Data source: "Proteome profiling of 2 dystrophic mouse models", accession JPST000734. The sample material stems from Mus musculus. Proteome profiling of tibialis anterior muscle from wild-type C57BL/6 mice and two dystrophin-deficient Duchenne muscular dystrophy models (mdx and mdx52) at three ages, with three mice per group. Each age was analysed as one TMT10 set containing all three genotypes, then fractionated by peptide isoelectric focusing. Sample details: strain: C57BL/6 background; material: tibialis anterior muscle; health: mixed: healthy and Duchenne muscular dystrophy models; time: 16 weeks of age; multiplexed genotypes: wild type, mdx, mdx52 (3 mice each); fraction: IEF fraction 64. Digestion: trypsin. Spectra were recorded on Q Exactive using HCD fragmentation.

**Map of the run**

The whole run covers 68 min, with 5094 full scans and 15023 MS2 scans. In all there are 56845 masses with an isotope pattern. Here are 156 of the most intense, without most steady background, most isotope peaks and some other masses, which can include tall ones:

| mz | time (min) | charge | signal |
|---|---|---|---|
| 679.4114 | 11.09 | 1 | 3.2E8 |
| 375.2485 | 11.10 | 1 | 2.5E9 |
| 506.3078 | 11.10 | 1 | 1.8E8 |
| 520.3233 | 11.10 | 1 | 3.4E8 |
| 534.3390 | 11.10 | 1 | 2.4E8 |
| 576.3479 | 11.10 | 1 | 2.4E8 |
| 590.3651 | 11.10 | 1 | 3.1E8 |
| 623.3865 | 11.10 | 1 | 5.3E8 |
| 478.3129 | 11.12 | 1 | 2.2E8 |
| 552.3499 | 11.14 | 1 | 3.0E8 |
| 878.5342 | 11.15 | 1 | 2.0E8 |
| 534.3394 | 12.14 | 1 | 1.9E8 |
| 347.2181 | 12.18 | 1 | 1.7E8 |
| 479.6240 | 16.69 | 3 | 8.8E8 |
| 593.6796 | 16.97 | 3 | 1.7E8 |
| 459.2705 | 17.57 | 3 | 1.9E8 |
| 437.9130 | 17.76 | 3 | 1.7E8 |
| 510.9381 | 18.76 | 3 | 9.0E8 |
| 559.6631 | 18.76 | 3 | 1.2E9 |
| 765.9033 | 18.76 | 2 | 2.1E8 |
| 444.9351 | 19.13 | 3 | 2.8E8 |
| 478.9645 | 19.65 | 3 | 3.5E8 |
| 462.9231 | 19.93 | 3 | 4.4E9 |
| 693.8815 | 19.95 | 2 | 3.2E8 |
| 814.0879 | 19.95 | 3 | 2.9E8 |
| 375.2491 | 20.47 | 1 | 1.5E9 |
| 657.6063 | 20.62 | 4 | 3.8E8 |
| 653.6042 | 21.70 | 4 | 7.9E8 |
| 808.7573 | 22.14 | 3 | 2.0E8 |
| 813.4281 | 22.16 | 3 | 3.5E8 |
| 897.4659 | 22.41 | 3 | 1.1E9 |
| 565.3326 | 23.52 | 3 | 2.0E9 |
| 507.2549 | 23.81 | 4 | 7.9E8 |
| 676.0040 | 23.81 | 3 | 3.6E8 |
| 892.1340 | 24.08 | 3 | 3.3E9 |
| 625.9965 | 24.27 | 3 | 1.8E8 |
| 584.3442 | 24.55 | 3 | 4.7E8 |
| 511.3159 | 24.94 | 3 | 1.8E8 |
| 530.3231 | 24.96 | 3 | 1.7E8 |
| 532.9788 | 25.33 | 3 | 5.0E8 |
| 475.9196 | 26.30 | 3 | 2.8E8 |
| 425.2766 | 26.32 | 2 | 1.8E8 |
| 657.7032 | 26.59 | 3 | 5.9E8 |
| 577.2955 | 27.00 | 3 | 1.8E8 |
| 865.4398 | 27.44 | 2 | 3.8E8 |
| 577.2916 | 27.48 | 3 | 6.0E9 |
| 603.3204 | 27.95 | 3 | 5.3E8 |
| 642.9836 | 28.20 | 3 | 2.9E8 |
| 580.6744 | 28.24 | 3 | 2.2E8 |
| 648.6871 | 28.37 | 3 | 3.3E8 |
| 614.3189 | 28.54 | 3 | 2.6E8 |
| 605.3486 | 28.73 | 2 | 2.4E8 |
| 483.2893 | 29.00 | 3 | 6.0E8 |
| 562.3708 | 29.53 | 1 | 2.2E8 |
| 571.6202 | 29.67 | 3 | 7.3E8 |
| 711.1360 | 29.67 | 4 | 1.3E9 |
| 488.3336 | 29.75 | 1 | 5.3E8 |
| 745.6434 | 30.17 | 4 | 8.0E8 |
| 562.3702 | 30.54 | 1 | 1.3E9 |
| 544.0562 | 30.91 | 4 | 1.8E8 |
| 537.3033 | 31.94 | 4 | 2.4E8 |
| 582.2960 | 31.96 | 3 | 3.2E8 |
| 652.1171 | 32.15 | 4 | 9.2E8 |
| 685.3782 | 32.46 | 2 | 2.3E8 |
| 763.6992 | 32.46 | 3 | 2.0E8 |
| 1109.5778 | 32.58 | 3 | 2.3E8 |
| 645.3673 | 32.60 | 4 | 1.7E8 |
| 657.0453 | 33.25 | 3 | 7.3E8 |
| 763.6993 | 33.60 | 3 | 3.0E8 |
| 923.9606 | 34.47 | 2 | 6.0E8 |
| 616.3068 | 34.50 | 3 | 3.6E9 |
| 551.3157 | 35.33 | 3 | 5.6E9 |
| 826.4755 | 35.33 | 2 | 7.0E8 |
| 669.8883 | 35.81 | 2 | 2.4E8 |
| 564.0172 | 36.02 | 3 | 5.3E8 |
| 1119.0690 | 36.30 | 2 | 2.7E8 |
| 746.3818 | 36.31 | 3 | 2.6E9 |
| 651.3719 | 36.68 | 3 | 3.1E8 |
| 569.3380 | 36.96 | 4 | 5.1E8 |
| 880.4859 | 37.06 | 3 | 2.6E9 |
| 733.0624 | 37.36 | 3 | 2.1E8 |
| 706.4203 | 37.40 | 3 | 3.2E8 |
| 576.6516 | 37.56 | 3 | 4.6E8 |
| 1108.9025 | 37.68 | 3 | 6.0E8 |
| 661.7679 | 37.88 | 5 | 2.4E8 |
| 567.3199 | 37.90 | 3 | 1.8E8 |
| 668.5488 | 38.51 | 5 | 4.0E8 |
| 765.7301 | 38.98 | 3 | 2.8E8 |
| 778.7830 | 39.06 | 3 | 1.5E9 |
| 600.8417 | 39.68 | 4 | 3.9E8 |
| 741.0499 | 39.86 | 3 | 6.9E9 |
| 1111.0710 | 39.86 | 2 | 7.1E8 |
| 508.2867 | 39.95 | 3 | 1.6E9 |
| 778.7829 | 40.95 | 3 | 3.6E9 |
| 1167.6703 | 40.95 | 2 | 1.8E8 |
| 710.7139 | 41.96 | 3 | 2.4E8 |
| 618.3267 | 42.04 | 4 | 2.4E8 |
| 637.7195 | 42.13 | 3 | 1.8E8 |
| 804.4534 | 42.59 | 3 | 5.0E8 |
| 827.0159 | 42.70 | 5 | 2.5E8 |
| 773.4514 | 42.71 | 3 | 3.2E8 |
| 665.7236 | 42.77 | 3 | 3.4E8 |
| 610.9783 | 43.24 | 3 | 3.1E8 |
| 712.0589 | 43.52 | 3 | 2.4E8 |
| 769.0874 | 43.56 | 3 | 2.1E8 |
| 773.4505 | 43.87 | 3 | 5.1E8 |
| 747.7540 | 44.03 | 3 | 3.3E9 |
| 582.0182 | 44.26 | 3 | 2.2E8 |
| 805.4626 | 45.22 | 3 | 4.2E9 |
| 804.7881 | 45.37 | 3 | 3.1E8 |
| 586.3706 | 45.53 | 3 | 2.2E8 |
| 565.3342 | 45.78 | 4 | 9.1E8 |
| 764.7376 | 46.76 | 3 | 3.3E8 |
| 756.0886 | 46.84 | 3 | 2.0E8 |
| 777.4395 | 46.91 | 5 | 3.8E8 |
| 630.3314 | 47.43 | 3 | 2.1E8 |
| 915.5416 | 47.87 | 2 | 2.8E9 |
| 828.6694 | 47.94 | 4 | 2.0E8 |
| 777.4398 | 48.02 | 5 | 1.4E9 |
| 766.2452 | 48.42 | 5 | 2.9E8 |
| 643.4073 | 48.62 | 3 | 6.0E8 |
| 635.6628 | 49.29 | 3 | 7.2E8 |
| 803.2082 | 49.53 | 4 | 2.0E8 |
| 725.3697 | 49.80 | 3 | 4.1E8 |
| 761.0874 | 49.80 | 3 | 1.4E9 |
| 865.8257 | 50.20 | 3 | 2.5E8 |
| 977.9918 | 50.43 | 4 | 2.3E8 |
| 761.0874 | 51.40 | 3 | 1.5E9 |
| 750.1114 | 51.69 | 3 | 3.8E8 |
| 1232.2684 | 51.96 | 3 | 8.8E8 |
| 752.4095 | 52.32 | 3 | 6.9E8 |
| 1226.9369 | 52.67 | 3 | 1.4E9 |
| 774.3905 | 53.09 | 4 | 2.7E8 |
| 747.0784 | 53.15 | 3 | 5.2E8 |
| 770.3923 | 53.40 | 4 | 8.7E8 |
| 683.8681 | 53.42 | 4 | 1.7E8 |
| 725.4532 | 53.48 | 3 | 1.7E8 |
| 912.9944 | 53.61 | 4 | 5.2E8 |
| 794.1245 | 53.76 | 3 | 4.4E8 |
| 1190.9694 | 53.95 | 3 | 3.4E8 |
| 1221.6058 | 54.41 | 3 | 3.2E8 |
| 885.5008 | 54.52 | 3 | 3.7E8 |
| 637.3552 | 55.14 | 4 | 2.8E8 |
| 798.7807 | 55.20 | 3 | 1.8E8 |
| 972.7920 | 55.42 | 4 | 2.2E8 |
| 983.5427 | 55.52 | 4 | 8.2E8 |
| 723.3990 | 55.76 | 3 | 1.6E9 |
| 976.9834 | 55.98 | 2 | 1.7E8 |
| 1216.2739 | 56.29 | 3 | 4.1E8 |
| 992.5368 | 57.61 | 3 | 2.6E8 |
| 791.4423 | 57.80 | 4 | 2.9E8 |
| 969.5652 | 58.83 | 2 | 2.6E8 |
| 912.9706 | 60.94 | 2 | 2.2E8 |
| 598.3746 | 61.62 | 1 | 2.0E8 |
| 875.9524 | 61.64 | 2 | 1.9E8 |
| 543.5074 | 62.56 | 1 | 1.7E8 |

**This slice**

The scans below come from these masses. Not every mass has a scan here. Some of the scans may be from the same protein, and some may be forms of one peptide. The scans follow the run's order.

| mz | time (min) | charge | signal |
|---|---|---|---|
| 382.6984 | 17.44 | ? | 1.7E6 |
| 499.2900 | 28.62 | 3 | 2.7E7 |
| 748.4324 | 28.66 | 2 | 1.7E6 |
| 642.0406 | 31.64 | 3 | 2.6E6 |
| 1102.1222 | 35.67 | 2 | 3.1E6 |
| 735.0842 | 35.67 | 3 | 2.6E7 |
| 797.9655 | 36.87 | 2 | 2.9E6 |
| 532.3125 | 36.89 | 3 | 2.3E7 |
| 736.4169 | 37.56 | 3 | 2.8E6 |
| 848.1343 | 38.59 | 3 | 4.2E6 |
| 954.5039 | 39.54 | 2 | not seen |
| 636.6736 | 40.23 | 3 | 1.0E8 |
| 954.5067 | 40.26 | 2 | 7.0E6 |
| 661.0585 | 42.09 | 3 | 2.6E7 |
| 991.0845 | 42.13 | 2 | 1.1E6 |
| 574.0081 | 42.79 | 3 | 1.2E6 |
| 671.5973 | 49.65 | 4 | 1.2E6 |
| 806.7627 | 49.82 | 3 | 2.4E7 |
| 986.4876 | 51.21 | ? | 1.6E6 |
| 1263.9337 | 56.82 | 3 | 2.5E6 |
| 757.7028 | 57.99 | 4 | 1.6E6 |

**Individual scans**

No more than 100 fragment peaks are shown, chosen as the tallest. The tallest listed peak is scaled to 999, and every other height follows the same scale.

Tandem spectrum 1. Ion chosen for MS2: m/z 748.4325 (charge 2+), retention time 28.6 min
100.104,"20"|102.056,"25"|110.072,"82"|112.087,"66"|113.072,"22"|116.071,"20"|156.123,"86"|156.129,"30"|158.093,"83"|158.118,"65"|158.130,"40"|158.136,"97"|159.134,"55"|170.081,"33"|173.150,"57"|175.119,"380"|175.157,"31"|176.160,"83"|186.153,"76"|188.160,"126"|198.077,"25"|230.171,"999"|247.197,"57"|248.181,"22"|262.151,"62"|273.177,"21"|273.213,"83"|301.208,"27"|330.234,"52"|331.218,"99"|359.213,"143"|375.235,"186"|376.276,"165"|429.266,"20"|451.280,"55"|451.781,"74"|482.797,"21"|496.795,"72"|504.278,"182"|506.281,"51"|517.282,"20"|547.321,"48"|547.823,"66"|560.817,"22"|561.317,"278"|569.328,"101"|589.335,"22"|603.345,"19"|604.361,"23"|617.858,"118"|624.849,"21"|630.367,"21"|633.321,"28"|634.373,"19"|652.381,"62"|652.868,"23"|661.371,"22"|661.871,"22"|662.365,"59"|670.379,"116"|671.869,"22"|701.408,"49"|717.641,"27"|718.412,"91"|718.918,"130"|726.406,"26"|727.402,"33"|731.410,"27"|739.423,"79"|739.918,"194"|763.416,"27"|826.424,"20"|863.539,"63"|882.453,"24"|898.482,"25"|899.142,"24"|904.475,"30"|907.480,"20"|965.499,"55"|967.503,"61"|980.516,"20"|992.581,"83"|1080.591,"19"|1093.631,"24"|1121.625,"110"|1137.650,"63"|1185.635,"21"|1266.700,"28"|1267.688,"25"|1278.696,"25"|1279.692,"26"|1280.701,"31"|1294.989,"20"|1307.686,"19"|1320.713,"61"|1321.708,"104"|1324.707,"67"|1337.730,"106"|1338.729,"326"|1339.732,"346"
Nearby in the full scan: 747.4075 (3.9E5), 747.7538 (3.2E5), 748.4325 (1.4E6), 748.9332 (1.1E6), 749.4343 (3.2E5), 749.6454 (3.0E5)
Match: [+229.1629]-EFK[+229.1629]EEISR - secure, 99%
Annotated peaks:
mz,ion
102.056,imm(E)
112.087,imm(R-NH3)
158.093,y1-NH3
175.119,y1
230.171,cleaved tag
262.151,y2
331.218,a1
359.213,b1
375.235,y3
496.795,b4++
504.278,y4
506.281,b2
560.817,y7-NH3++
561.317,b5++
569.328,y7++
617.858,b6++
633.321,y5
634.373,internal-FK[+229.1629]E
652.868,b7-NH3++
661.371,b7++
661.871,b7++ isotope
739.423,parent-H2O++
739.918,parent-NH3++
763.416,internal-FK[+229.1629]EE
863.539,b3
992.581,b4
1093.631,a5
1121.625,b5
1137.650,y7

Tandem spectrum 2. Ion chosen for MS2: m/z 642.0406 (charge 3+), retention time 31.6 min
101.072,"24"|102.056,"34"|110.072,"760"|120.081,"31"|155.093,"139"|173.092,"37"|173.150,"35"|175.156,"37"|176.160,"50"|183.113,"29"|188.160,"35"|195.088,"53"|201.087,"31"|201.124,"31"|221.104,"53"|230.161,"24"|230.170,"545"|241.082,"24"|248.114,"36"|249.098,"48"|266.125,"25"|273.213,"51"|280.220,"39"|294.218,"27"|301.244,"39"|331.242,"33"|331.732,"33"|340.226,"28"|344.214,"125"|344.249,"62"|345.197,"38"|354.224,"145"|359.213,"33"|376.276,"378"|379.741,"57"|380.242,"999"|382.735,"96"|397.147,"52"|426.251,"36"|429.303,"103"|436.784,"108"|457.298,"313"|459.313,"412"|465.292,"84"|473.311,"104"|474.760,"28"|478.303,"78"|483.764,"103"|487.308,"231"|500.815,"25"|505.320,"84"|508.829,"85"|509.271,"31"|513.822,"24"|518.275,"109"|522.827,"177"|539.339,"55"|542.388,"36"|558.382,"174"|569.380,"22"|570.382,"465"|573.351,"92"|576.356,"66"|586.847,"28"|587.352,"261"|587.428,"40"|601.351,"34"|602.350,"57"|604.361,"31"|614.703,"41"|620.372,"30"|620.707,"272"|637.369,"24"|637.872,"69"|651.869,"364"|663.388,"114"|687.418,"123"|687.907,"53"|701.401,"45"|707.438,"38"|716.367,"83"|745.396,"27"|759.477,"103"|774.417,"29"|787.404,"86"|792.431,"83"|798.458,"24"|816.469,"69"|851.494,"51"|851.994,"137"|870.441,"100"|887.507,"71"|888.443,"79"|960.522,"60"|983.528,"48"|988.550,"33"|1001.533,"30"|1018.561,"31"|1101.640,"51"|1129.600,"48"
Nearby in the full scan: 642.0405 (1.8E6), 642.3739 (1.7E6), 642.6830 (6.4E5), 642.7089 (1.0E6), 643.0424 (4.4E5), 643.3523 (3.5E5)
Match: [+229.1629]-K[+229.1629]GDLTAEEVM[+15.9949]K[+229.1629] - secure, 99%
Annotated peaks:
mz,ion
102.056,imm(E)
230.170,cleaved tag
294.218,b1++
376.276,y1
380.242,b3++
436.784,b4++
459.313,y2-CH4SO
478.303,b5-H2O++
487.308,b5++
513.822,b6-H2O++
522.827,b6++
558.382,y3-CH4SO
587.352,b7++
587.428,b1
620.707,parent-CH4SO+++
651.869,b8++
701.401,b9++
759.477,b3
816.469,y5-CH4SO
887.507,y6-CH4SO
988.550,y7-CH4SO
1101.640,y8-CH4SO

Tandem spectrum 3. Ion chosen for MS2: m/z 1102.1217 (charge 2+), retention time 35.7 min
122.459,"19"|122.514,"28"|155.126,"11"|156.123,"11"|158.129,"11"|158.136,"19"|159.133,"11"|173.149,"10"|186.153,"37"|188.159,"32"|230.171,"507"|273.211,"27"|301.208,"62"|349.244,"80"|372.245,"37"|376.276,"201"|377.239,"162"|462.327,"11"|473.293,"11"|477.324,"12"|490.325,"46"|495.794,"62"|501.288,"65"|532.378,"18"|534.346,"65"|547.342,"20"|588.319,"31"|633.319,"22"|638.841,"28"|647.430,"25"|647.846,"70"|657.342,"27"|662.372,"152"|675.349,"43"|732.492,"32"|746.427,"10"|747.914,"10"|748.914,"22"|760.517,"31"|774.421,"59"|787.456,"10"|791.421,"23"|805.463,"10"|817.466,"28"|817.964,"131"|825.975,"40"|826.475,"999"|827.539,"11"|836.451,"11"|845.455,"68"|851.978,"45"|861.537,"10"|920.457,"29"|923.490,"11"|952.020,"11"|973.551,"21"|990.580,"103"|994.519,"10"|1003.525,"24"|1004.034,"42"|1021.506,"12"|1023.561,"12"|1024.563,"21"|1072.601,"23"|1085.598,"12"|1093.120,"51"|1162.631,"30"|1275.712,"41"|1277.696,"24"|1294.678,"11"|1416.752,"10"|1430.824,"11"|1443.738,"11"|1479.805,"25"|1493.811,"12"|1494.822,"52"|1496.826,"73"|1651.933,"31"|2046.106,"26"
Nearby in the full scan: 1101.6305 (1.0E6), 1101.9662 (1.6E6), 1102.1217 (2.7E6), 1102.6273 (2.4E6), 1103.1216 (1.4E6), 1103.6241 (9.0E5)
Match: [+229.1629]-AAESSVAPSREELLGTK[+229.1629] - secure, 99%
Annotated peaks:
mz,ion
230.171,cleaved tag
273.211,a1
301.208,b1
372.245,b2
376.276,y1
473.293,a3
477.324,y2
501.288,b3
534.346,y3
588.319,b4
647.430,y4
657.342,b5-H2O
675.349,b5
746.427,a6
760.517,y5
774.421,b6
817.466,a7
845.455,b7
851.978,y14++
952.020,y16++
1093.120,parent-H2O++
1443.738,b12

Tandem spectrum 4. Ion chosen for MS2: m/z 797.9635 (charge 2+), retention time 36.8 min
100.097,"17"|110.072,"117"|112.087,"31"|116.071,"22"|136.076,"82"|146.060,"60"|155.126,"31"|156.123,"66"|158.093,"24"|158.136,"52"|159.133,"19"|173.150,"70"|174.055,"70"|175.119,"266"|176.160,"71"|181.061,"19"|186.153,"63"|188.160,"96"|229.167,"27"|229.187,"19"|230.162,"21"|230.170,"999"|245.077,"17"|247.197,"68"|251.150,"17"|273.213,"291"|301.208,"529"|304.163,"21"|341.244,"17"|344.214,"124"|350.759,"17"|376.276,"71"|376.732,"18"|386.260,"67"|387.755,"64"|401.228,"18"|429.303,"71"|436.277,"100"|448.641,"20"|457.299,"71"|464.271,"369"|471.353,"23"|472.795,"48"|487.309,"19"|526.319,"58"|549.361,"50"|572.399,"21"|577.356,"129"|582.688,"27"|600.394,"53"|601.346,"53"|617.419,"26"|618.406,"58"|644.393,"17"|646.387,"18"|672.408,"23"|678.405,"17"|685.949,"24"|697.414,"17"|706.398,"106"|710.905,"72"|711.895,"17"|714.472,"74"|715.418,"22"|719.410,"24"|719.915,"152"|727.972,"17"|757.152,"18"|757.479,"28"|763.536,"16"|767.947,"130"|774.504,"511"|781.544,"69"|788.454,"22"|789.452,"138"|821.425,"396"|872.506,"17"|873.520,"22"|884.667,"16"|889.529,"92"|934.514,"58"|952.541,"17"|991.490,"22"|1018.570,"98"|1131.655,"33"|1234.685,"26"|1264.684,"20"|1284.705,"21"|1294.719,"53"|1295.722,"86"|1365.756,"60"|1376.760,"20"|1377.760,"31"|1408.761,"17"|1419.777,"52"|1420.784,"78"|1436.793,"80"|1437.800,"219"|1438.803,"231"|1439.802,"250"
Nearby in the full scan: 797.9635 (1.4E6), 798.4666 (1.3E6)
Match: [+229.1629]-AYIEDLK[+229.1629]ER - secure, 99%
Annotated peaks:
mz,ion
112.087,imm(R-NH3)
136.076,imm(Y)
158.093,y1-NH3
175.119,y1
230.170,cleaved tag
245.077,internal-ED
273.213,a1
301.208,b1
304.163,y2
387.755,y4++
436.277,a2
464.271,b2
471.353,internal-LK[+229.1629]
487.309,internal-K[+229.1629]E
549.361,a3
577.356,b3
600.394,internal-LK[+229.1629]E
644.393,y3-NH3
646.387,b7++
678.405,a4
706.398,b4
710.905,b8++
715.418,internal-EDLK[+229.1629]
757.479,y4-NH3
774.504,y4
789.452,parent-NH3++
821.425,b5
872.506,y5-NH3
889.529,y5
934.514,b6
1018.570,y6
1131.655,y7
1294.719,y8

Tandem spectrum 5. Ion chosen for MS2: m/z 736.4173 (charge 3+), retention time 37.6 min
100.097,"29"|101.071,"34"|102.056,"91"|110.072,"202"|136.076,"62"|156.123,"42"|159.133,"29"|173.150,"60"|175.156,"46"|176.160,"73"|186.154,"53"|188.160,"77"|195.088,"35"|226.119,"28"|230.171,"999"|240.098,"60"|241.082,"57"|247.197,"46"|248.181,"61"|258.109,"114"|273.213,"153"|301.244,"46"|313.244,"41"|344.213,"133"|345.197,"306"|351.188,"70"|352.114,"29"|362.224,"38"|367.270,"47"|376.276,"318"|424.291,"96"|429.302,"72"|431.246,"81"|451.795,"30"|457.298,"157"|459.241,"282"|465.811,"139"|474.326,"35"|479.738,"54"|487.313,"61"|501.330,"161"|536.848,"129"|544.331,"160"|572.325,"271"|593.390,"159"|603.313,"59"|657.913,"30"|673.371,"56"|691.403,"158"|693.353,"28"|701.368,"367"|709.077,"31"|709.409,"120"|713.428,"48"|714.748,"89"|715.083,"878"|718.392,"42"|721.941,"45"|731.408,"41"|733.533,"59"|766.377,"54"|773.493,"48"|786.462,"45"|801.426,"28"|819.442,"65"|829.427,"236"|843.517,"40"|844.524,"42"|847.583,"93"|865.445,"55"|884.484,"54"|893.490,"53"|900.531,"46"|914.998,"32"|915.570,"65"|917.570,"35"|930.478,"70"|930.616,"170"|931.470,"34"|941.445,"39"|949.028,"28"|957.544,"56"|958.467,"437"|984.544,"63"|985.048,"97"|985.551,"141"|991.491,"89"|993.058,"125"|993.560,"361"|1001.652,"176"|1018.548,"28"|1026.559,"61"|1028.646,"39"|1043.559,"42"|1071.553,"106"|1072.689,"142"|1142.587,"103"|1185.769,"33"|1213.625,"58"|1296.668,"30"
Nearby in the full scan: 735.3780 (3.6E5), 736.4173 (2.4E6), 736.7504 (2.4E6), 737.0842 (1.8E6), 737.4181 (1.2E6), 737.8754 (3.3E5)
Match: [+229.1629]-DNLEQEIAAM[+15.9949]NK[+229.1629]K[+229.1629] - secure, 99%
Annotated peaks:
mz,ion
101.071,imm(Q)
102.056,imm(E)
230.171,cleaved tag
345.197,b1
367.270,y2++
376.276,y1
424.291,y3++
431.246,a2
459.241,b2
544.331,a3
572.325,b3
673.371,a4
701.368,b4
715.083,parent-CH4SO+++
733.533,y2
801.426,a5
829.427,b5
847.583,y3
930.478,a6
930.616,y4-CH4SO
941.445,b6-NH3
958.467,b6
1001.652,y5-CH4SO
1043.559,a7
1071.553,b7
1072.689,y6-CH4SO
1142.587,b8
1185.769,y7-CH4SO
1213.625,b9
1296.668,b10-CH4SO

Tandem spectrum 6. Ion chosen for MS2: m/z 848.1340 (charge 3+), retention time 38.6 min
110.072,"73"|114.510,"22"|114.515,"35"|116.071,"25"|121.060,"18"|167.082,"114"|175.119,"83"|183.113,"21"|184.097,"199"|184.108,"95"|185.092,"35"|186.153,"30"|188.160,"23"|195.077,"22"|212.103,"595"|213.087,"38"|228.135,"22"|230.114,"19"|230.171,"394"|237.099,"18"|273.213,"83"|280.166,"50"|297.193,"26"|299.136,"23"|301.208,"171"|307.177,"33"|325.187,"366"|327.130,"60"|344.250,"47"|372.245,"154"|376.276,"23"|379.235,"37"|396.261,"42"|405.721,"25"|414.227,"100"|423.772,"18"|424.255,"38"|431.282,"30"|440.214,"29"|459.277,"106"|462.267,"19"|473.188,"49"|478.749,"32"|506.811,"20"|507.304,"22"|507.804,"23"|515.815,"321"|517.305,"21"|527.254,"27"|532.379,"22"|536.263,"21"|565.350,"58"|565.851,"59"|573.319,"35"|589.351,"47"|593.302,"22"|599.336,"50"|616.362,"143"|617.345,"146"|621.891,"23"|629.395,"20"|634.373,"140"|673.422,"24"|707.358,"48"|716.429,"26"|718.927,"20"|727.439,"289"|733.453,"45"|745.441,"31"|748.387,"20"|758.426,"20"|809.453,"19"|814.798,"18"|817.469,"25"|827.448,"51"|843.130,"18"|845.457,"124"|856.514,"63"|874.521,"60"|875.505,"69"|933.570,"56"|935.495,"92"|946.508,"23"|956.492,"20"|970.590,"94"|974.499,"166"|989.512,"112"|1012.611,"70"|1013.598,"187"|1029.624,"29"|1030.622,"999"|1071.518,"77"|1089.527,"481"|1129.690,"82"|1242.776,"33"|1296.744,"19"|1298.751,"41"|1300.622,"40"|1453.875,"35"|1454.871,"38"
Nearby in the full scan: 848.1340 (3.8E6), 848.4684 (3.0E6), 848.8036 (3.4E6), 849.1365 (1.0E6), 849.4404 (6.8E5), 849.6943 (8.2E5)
Match: [+229.1629]-AASGTK[+100.0160]EDPNLVPSISNK[+229.1629]R - probable, 90%
Annotated peaks:
mz,ion
167.082,internal-PS-H2O
175.119,y1
184.108,internal-PN-CO
185.092,internal-PS
212.103,internal-PN
213.087,internal-DP
228.135,internal-NL
230.171,cleaved tag
273.213,a1
301.208,b1
325.187,internal-PNL
327.130,internal-DPN
344.250,a2
372.245,b2
414.227,b6-H2O++
423.772,y5++
424.255,internal-PNLV
431.282,a3
440.214,internal-DPNL
459.277,b3
473.188,internal-K[+100.0160]ED
478.749,b7-H2O++
506.811,y7-H2O++
507.304,y7-NH3++
507.804,y7-NH3++ isotope
515.815,y7++
532.379,y2
536.263,b8-H2O++
565.350,y8++
565.851,y8++ isotope
589.351,a5
599.336,b5-H2O
617.345,b5
621.891,y9++
629.395,y3-NH3
707.358,b11++
716.429,y4-NH3
718.927,y11-NH3++
727.439,y11++
733.453,y4
817.469,a6
827.448,b6-H2O
845.457,b6
856.514,internal-PSISNK[+229.1629]
933.570,y6
946.508,a7
956.492,b7-H2O
974.499,b7
1012.611,y7-H2O
1013.598,y7-NH3
1030.622,y7
1071.518,b8-H2O
1089.527,b8
1129.690,y8
1242.776,y9
1300.622,b10
1453.875,y11
1454.871,y11 isotope

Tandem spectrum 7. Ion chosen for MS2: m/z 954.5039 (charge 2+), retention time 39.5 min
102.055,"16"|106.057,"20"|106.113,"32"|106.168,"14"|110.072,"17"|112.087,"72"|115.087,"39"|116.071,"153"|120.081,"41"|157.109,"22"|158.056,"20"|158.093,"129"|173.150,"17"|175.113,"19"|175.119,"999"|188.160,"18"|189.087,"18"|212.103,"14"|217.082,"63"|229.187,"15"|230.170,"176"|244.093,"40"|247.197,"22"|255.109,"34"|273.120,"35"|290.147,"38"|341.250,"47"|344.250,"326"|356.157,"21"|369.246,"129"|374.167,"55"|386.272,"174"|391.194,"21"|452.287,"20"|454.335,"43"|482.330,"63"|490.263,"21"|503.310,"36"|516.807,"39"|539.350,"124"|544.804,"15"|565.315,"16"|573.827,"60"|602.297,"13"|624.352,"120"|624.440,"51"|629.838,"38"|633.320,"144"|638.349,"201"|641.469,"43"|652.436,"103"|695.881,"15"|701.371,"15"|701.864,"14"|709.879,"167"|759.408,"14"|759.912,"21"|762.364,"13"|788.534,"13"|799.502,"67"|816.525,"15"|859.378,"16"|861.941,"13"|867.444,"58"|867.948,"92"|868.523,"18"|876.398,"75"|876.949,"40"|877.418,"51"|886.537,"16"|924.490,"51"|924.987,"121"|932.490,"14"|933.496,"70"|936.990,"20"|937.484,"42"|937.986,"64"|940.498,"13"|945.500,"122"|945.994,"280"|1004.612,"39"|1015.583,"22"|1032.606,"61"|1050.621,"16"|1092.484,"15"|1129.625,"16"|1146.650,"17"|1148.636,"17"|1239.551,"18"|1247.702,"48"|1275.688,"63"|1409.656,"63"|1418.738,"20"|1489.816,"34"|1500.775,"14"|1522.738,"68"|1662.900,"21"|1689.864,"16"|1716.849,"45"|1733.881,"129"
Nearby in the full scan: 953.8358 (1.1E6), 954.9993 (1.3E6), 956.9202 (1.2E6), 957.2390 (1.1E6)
Match: [+229.1629]-RIGIFSENEE[+14.0157]VTDR - probable, 90%
Annotated peaks:
mz,ion
102.055,imm(E)
112.087,imm(R-NH3)
120.081,imm(F)
157.109,y1-H2O
158.093,y1-NH3
175.119,y1
189.087,internal-SE-CO
217.082,internal-SE
230.170,cleaved tag
244.093,internal-EN
273.120,y2-NH3
290.147,y2
374.167,y3-NH3
386.272,b1
391.194,y3
482.330,b2-NH3
490.263,y4
516.807,b7++
539.350,b3-NH3
565.315,b8-NH3++
573.827,b8++
629.838,b9-NH3++
633.320,y5
638.349,b9++
652.436,b4-NH3
701.371,b10-NH3++
709.879,b10++
759.408,b11++
759.912,b11++ isotope
762.364,y6
788.534,a5
799.502,b5-NH3
816.525,b5
859.378,y7-NH3
867.444,b13++
867.948,b13++ isotope
886.537,b6-NH3
945.500,parent-H2O++
945.994,parent-NH3++
1004.612,a7
1015.583,b7-NH3
1032.606,b7
1092.484,y9
1129.625,b8-NH3
1146.650,b8
1239.551,y10
1247.702,a9
1275.688,b9
1409.656,y12
1418.738,b10
1522.738,y13
1733.881,b13

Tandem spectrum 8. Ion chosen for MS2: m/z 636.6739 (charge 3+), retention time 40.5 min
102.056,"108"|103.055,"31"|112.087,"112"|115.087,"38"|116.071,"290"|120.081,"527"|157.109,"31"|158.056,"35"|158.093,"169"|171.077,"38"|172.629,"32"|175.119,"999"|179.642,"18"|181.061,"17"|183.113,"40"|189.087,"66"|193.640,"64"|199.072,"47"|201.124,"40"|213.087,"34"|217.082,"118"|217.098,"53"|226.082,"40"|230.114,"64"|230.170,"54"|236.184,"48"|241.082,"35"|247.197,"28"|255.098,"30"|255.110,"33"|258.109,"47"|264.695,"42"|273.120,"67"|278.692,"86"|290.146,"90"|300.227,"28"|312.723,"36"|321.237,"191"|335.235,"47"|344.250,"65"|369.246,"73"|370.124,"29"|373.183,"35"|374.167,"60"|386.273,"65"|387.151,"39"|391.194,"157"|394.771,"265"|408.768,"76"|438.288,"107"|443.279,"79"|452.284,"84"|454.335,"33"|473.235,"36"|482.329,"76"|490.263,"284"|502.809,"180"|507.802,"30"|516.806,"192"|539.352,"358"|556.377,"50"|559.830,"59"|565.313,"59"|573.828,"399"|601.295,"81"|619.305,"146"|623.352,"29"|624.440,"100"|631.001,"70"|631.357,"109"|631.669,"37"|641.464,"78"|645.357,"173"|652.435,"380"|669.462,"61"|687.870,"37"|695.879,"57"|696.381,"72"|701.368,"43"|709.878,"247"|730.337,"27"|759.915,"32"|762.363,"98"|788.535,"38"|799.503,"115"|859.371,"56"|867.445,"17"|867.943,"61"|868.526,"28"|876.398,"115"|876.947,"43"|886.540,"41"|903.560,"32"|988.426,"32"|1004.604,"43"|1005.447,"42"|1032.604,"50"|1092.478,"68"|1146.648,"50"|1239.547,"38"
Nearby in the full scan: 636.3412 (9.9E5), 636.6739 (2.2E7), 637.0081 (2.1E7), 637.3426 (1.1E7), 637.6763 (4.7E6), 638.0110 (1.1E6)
Same neutral mass as scan 7, at another charge. A modification may sit on another residue here, which would move the fragments between the two sites. Recurring here: that scan's b13++, y1, y2, y3, y4, y6, y9 and y10.
Match: [+229.1629]-RIGIFSENE[+14.0157]EVTDR - probable, 90%
Annotated peaks:
mz,ion
102.056,imm(E)
112.087,imm(R-NH3)
120.081,imm(F)
157.109,y1-H2O
158.093,y1-NH3
175.119,y1
183.113,internal-VT-H2O
189.087,internal-SE-CO
193.640,b1++
199.072,internal-SE-H2O
201.124,internal-VT
217.082,internal-SE
230.114,internal-NE[+14.0157]-CO
230.170,cleaved tag
258.109,internal-NE[+14.0157]
273.120,y2-NH3
278.692,b3++
290.146,y2
335.235,b4++
373.183,y3-H2O
374.167,y3-NH3
386.273,b1
387.151,internal-ENE[+14.0157]
391.194,y3
408.768,b5++
443.279,b6-H2O++
452.284,b6++
473.235,y4-NH3
482.329,b2-NH3
490.263,y4
507.802,b7-H2O++
516.806,b7++
539.352,b3-NH3
556.377,b3
565.313,b8-NH3++
573.828,b8++
601.295,y5-H2O
619.305,y5
631.001,parent-NH3+++
641.464,a4
645.357,b9++
652.435,b4-NH3
669.462,b4
701.368,b10-NH3++
709.878,b10++
762.363,y6
799.503,b5-NH3
867.445,b13++
876.398,y7
886.540,b6-NH3
903.560,b6
988.426,y8-NH3
1004.604,a7
1005.447,y8
1032.604,b7
1092.478,y9
1146.648,b8
1239.547,y10

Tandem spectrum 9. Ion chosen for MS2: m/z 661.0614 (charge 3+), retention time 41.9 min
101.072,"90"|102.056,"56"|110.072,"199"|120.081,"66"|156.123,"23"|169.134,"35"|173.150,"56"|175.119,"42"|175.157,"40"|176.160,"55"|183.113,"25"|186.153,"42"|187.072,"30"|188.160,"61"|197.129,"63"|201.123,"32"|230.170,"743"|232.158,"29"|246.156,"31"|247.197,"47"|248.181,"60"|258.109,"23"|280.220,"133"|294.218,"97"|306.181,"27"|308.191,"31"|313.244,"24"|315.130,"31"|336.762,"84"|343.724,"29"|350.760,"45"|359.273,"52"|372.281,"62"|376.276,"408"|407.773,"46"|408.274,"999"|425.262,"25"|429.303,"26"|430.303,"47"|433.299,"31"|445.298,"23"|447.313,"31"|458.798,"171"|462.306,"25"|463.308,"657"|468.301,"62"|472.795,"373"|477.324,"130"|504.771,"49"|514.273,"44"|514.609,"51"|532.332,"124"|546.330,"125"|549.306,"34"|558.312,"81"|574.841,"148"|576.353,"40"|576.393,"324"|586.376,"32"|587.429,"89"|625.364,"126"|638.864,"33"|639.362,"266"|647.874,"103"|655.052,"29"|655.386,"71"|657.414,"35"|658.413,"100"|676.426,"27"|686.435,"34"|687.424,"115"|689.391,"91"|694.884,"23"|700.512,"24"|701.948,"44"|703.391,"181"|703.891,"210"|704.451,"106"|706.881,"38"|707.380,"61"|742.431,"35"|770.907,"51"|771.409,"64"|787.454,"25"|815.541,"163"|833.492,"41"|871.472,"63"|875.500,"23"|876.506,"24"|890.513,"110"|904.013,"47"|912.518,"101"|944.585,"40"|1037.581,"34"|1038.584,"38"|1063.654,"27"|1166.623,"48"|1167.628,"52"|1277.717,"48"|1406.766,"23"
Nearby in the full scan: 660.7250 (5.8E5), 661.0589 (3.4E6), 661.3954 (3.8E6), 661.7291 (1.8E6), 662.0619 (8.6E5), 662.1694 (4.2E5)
Match: [+229.1629]-K[+229.1629]LDEFGEQLSK[+229.1629] - secure, 99%
Annotated peaks:
mz,ion
101.072,imm(Q)
102.056,imm(E)
120.081,imm(F)
183.113,internal-LS-H2O
187.072,internal-GE
201.123,internal-LS
230.170,cleaved tag
232.158,y2++
258.109,internal-EQ
294.218,b1++
315.130,internal-GEQ
343.724,y4-H2O++
350.760,b2++
376.276,y1
408.274,b3++
445.298,y2-H2O
463.308,y2
472.795,b4++
546.330,b5++
574.841,b6++
576.393,y3
587.429,b1
639.362,b7++
655.052,parent-H2O+++
655.386,parent-NH3+++
686.435,y4-H2O
687.424,y4-NH3
694.884,b8-NH3++
700.512,b2
703.391,b8++
703.891,b8++ isotope
704.451,y4
815.541,b3
833.492,y5
890.513,y6
944.585,b4
1037.581,y7
1038.584,y7 isotope
1166.623,y8
1167.628,y8 isotope
1277.717,b7

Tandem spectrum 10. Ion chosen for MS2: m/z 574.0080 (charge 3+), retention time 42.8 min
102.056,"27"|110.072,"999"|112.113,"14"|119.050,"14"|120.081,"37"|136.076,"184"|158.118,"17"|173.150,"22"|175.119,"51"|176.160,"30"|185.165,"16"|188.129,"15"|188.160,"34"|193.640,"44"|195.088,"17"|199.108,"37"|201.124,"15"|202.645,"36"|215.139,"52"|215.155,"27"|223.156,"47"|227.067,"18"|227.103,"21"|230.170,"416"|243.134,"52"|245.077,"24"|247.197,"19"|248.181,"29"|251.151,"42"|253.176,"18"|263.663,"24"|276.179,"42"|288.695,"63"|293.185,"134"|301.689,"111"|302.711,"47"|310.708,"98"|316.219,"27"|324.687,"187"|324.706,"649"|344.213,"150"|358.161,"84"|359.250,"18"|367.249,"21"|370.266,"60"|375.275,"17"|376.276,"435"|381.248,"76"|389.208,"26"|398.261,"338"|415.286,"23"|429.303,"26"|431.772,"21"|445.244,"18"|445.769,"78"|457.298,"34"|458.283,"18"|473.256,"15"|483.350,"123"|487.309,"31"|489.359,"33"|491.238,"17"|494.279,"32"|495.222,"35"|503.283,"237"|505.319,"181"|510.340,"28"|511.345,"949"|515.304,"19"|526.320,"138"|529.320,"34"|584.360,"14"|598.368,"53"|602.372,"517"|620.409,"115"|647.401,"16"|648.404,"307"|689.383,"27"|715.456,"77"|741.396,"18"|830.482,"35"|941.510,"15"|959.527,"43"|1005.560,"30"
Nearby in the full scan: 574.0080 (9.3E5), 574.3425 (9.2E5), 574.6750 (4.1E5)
Match: [+229.1629]-PALHIEDLPEK[+229.1629] - secure, 99%
Annotated peaks:
mz,ion
102.056,imm(E)
110.072,imm(H)
199.108,internal-PE-CO
215.139,internal-IE-CO
223.156,internal-LH-CO
227.067,internal-ED-H2O
227.103,internal-PE
230.170,cleaved tag
243.134,internal-IE
245.077,internal-ED
251.151,internal-LH
301.689,y3++
324.706,b4++
358.161,internal-IED
359.250,y1-NH3
370.266,a2
376.276,y1
381.248,b5++
398.261,b2
445.769,b6++
483.350,a3
487.309,y2-H2O
494.279,b7-H2O++
495.222,internal-HIED
503.283,b7++
505.319,y2
511.345,b3
584.360,y3-H2O
602.372,y3
620.409,a4
648.404,b4
715.456,y4
830.482,y5
941.510,y6-H2O
959.527,y6
1005.560,b7

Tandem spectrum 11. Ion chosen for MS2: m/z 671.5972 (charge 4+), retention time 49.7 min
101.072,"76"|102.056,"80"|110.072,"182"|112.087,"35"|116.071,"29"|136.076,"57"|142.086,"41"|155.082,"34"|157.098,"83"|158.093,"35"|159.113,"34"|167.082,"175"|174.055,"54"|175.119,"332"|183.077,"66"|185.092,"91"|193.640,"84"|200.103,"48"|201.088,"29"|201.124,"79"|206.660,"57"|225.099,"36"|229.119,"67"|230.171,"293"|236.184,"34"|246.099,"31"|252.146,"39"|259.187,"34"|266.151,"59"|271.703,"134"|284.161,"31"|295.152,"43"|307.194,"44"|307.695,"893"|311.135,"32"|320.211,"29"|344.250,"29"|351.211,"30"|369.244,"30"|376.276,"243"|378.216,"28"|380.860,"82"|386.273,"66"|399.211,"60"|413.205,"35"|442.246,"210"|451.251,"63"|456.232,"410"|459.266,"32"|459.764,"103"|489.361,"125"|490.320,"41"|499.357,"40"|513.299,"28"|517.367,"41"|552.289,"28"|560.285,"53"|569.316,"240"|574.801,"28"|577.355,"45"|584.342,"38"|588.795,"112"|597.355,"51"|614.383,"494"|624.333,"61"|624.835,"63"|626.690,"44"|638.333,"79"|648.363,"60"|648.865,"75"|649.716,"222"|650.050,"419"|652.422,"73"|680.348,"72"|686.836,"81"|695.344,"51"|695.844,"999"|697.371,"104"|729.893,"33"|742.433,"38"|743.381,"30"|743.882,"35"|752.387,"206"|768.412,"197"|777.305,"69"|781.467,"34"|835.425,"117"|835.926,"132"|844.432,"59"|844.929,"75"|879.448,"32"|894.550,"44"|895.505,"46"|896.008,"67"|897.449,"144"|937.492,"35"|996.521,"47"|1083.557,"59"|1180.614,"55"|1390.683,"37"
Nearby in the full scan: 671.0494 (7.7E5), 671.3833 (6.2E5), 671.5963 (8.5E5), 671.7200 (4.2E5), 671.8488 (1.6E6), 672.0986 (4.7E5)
Match: [+229.1629]-RIDSAEW[+31.9898]GVDLPSVEAQLGSHR - probable, 90%
Annotated peaks:
mz,ion
101.072,imm(Q)
102.056,imm(E)
110.072,imm(H)
112.087,imm(R-NH3)
157.098,internal-GV
158.093,y1-NH3
167.082,internal-PS-H2O
175.119,y1
183.077,internal-AE-H2O
185.092,internal-PS
193.640,b1++
200.103,internal-AQ
201.088,internal-AE
201.124,internal-ID-CO
225.099,internal-SH
229.119,internal-ID
230.171,cleaved tag
266.151,internal-PSV-H2O
284.161,internal-PSV
295.152,y2-NH3
307.695,b3++
351.211,b4++
378.216,b5-NH3++
386.273,b1
399.211,y3
413.205,internal-DLPS
442.246,b6-H2O++
451.251,b6++
456.232,y4
499.357,b2
552.289,y5-NH3
560.285,b7++
569.316,y5
588.795,b8++
597.355,b3-NH3
614.383,b3
638.333,b9++
680.348,y6-NH3
686.836,b10-H2O++
695.844,b10++
697.371,y6
743.381,b11-H2O++
743.882,b11-H2O++ isotope
752.387,b11++
768.412,y7
835.425,b13-H2O++
835.926,b13-H2O++ isotope
844.432,b13++
844.929,b13++ isotope
879.448,y8-H2O
897.449,y8
996.521,y9
1083.557,y10
1180.614,y11
1390.683,b10

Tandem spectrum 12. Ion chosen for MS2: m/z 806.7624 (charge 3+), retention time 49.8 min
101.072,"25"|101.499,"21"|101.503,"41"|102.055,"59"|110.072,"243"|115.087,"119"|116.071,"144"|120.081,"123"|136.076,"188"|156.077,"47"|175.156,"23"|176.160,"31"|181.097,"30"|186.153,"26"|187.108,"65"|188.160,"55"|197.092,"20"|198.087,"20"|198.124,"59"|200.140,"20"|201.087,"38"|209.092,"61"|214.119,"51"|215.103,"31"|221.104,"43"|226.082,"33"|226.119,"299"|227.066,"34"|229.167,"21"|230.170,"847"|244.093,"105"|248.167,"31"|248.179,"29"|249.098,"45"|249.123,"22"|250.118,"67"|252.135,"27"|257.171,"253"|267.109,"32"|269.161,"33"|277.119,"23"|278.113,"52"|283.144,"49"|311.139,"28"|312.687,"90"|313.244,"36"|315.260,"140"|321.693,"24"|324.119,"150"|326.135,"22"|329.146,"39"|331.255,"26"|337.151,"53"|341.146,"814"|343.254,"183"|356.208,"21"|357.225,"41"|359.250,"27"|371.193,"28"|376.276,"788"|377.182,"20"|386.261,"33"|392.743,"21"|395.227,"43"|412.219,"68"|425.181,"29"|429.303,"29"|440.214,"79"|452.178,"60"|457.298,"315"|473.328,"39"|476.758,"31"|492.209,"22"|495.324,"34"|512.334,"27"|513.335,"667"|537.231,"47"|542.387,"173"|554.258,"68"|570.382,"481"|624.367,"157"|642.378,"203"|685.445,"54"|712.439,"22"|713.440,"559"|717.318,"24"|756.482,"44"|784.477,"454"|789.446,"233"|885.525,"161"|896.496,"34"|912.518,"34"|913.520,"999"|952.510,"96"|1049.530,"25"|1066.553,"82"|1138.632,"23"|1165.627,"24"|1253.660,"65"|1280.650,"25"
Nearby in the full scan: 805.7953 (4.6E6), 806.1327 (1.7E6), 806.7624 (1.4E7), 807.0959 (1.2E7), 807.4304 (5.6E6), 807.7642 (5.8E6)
Match: [+229.1629]-INLE[+14.0157]AEPQDVNYFEHK[+229.1629] - probable, 90%
Annotated peaks:
mz,ion
101.072,imm(Q)
102.055,imm(E)
110.072,imm(H)
120.081,imm(F)
136.076,imm(Y)
187.108,internal-E[+14.0157]A-CO
197.092,internal-E[+14.0157]A-H2O
198.124,internal-PQ-CO
201.087,internal-AE
214.119,internal-VN
215.103,internal-E[+14.0157]A
226.119,internal-PQ
230.170,cleaved tag
244.093,internal-QD
249.098,internal-EH-H2O
249.123,internal-FE-CO
250.118,internal-NY-CO
257.171,y2++
267.109,internal-EH
277.119,internal-FE
278.113,internal-NY
283.144,internal-YF-CO
311.139,internal-YF
312.687,y3-H2O++
315.260,a1
321.693,y3++
329.146,internal-DVN
341.146,internal-PQD
343.254,b1
359.250,y1-NH3
371.193,internal-NLE[+14.0157]
376.276,y1
377.182,internal-VNY
395.227,y4++
425.181,internal-NYF
429.303,a2
440.214,internal-PQDV
457.298,b2
476.758,y5++
492.209,internal-DVNY
495.324,y2-H2O
513.335,y2
542.387,a3
554.258,internal-PQDVN
570.382,b3
624.367,y3-H2O
642.378,y3
685.445,a4
713.440,b4
717.318,internal-PQDVNY
756.482,a5
784.477,b5
789.446,y4
885.525,a6
896.496,b6-NH3
913.520,b6
952.510,y5
1049.530,y6-NH3
1066.553,y6
1138.632,b8
1165.627,y7
1253.660,b9
1280.650,y8

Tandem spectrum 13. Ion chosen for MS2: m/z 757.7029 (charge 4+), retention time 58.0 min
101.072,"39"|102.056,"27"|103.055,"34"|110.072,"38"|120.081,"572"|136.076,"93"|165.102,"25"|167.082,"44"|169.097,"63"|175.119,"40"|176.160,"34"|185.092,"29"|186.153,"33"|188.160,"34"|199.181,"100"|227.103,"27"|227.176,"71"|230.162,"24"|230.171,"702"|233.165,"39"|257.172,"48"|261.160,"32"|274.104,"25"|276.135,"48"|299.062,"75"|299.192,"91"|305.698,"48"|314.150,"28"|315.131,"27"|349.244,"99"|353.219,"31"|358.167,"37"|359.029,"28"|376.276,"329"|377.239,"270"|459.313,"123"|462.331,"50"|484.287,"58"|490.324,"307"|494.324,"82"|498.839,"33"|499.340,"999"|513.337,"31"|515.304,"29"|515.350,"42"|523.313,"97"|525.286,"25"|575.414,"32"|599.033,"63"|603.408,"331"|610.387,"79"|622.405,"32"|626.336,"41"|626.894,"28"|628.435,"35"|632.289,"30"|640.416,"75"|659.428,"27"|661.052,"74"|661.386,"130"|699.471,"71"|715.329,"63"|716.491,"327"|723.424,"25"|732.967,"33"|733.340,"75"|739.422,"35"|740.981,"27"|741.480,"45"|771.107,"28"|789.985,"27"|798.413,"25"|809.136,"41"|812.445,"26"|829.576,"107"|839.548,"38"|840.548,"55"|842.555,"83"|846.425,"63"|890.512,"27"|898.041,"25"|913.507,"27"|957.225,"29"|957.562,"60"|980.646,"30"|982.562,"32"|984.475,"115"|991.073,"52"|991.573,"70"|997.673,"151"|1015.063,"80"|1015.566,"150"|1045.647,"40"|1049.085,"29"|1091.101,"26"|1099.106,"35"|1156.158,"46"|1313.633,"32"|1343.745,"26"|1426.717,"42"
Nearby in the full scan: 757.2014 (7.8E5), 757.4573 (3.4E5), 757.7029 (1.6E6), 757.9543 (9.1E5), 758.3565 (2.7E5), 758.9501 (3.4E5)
Match: [+229.1629]-FLILITDGEAQDIVRDPAIALRK[+229.1629] selected as M+2 - uncertain, 50%; or [+229.1629]-FLILITDGEAQDIVRDPALALRK[+229.1629] selected as M+2 - uncertain, 50%
Annotated peaks under the best match:
mz,ion
101.072,imm(Q)
102.056,imm(E)
120.081,imm(F)
169.097,internal-PA
199.181,internal-LI-CO
227.176,internal-LI
230.171,cleaved tag
274.104,internal-TDG
315.131,internal-AQD
349.244,a1
353.219,internal-PAIA
376.276,y1
377.239,b1
462.331,a2
484.287,internal-DIVR
490.324,b2
494.324,y11+++
499.340,y7++
515.350,y2-NH3
575.414,a3
599.033,y14+++
603.408,b3
622.405,internal-PAIALR
628.435,y3-NH3
661.052,y16+++
661.386,y16+++ isotope
699.471,y4-NH3
716.491,b4
740.981,y11++
741.480,y11++ isotope
789.985,y12-NH3++
829.576,b5
898.041,y14++
980.646,y7-NH3
982.562,y16-NH3++
991.073,y16++
991.573,y16++ isotope
997.673,y7
1015.063,b16++
1015.566,b16++ isotope
1045.647,b7
1099.106,b18++

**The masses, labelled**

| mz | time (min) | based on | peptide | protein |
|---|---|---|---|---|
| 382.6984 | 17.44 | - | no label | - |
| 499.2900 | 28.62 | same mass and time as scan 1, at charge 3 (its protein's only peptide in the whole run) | [+229.1629]-EFK[+229.1629]EEISR | Ubqln4 (rests on one peptide) |
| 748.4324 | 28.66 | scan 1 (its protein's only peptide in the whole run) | [+229.1629]-EFK[+229.1629]EEISR | Ubqln4 (rests on one peptide) |
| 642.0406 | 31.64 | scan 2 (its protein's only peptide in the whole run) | [+229.1629]-K[+229.1629]GDLTAEEVM[+15.9949]K[+229.1629] | Uncharacterized protein KIAA1143 homolog (Q8K039) (rests on one peptide) |
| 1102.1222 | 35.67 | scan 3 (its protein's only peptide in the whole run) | [+229.1629]-AAESSVAPSREELLGTK[+229.1629] | Mrps35 (rests on one peptide) |
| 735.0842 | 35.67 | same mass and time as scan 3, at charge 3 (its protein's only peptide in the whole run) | [+229.1629]-AAESSVAPSREELLGTK[+229.1629] | Mrps35 (rests on one peptide) |
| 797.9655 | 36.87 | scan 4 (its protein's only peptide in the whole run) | [+229.1629]-AYIEDLK[+229.1629]ER | Lrrc2 (rests on one peptide) |
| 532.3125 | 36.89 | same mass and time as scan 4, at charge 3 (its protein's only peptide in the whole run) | [+229.1629]-AYIEDLK[+229.1629]ER | Lrrc2 (rests on one peptide) |
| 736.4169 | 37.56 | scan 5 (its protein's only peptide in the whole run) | [+229.1629]-DNLEQEIAAM[+15.9949]NK[+229.1629]K[+229.1629] | Mfn2 (rests on one peptide) |
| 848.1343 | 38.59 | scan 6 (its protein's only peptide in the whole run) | [+229.1629]-AASGTK[+100.0160]EDPNLVPSISNK[+229.1629]R | Cox5b (rests on one peptide) |
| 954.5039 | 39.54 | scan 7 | [+229.1629]-RIGIFSENEE[+14.0157]VTDR | Atp2a1 |
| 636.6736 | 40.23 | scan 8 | [+229.1629]-RIGIFSENE[+14.0157]EVTDR | Atp2a1 |
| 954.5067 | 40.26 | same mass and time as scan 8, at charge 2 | [+229.1629]-RIGIFSENE[+14.0157]EVTDR | Atp2a1 |
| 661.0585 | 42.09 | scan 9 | [+229.1629]-K[+229.1629]LDEFGEQLSK[+229.1629] | Atp2a1 (or a close relative) |
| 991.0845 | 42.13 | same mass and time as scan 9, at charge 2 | [+229.1629]-K[+229.1629]LDEFGEQLSK[+229.1629] | Atp2a1 (or a close relative) |
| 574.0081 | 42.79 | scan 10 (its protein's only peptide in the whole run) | [+229.1629]-PALHIEDLPEK[+229.1629] | Gng11 (rests on one peptide) |
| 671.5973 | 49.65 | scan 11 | [+229.1629]-RIDSAEW[+31.9898]GVDLPSVEAQLGSHR | Plec |
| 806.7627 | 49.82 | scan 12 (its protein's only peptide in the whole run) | [+229.1629]-INLE[+14.0157]AEPQDVNYFEHK[+229.1629] | Pdlim3 (rests on one peptide) |
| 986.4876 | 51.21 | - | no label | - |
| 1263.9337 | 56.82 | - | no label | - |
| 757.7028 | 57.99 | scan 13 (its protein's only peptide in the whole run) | [+229.1629]-FLILITDGEAQDIVRDPAIALRK[+229.1629] selected as M+2 (I or L uncertain) | Col6a6 (rests on one peptide) |

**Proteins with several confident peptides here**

- Scans 7, 8 and 9: 2 peptides of Sarcoplasmic/endoplasmic reticulum calcium ATPase 1 (Atp2a1, Q8R429). These scans cover residues 252-262 and 638-651 of its 994 residues. 1 of the peptides could also come from a close relative.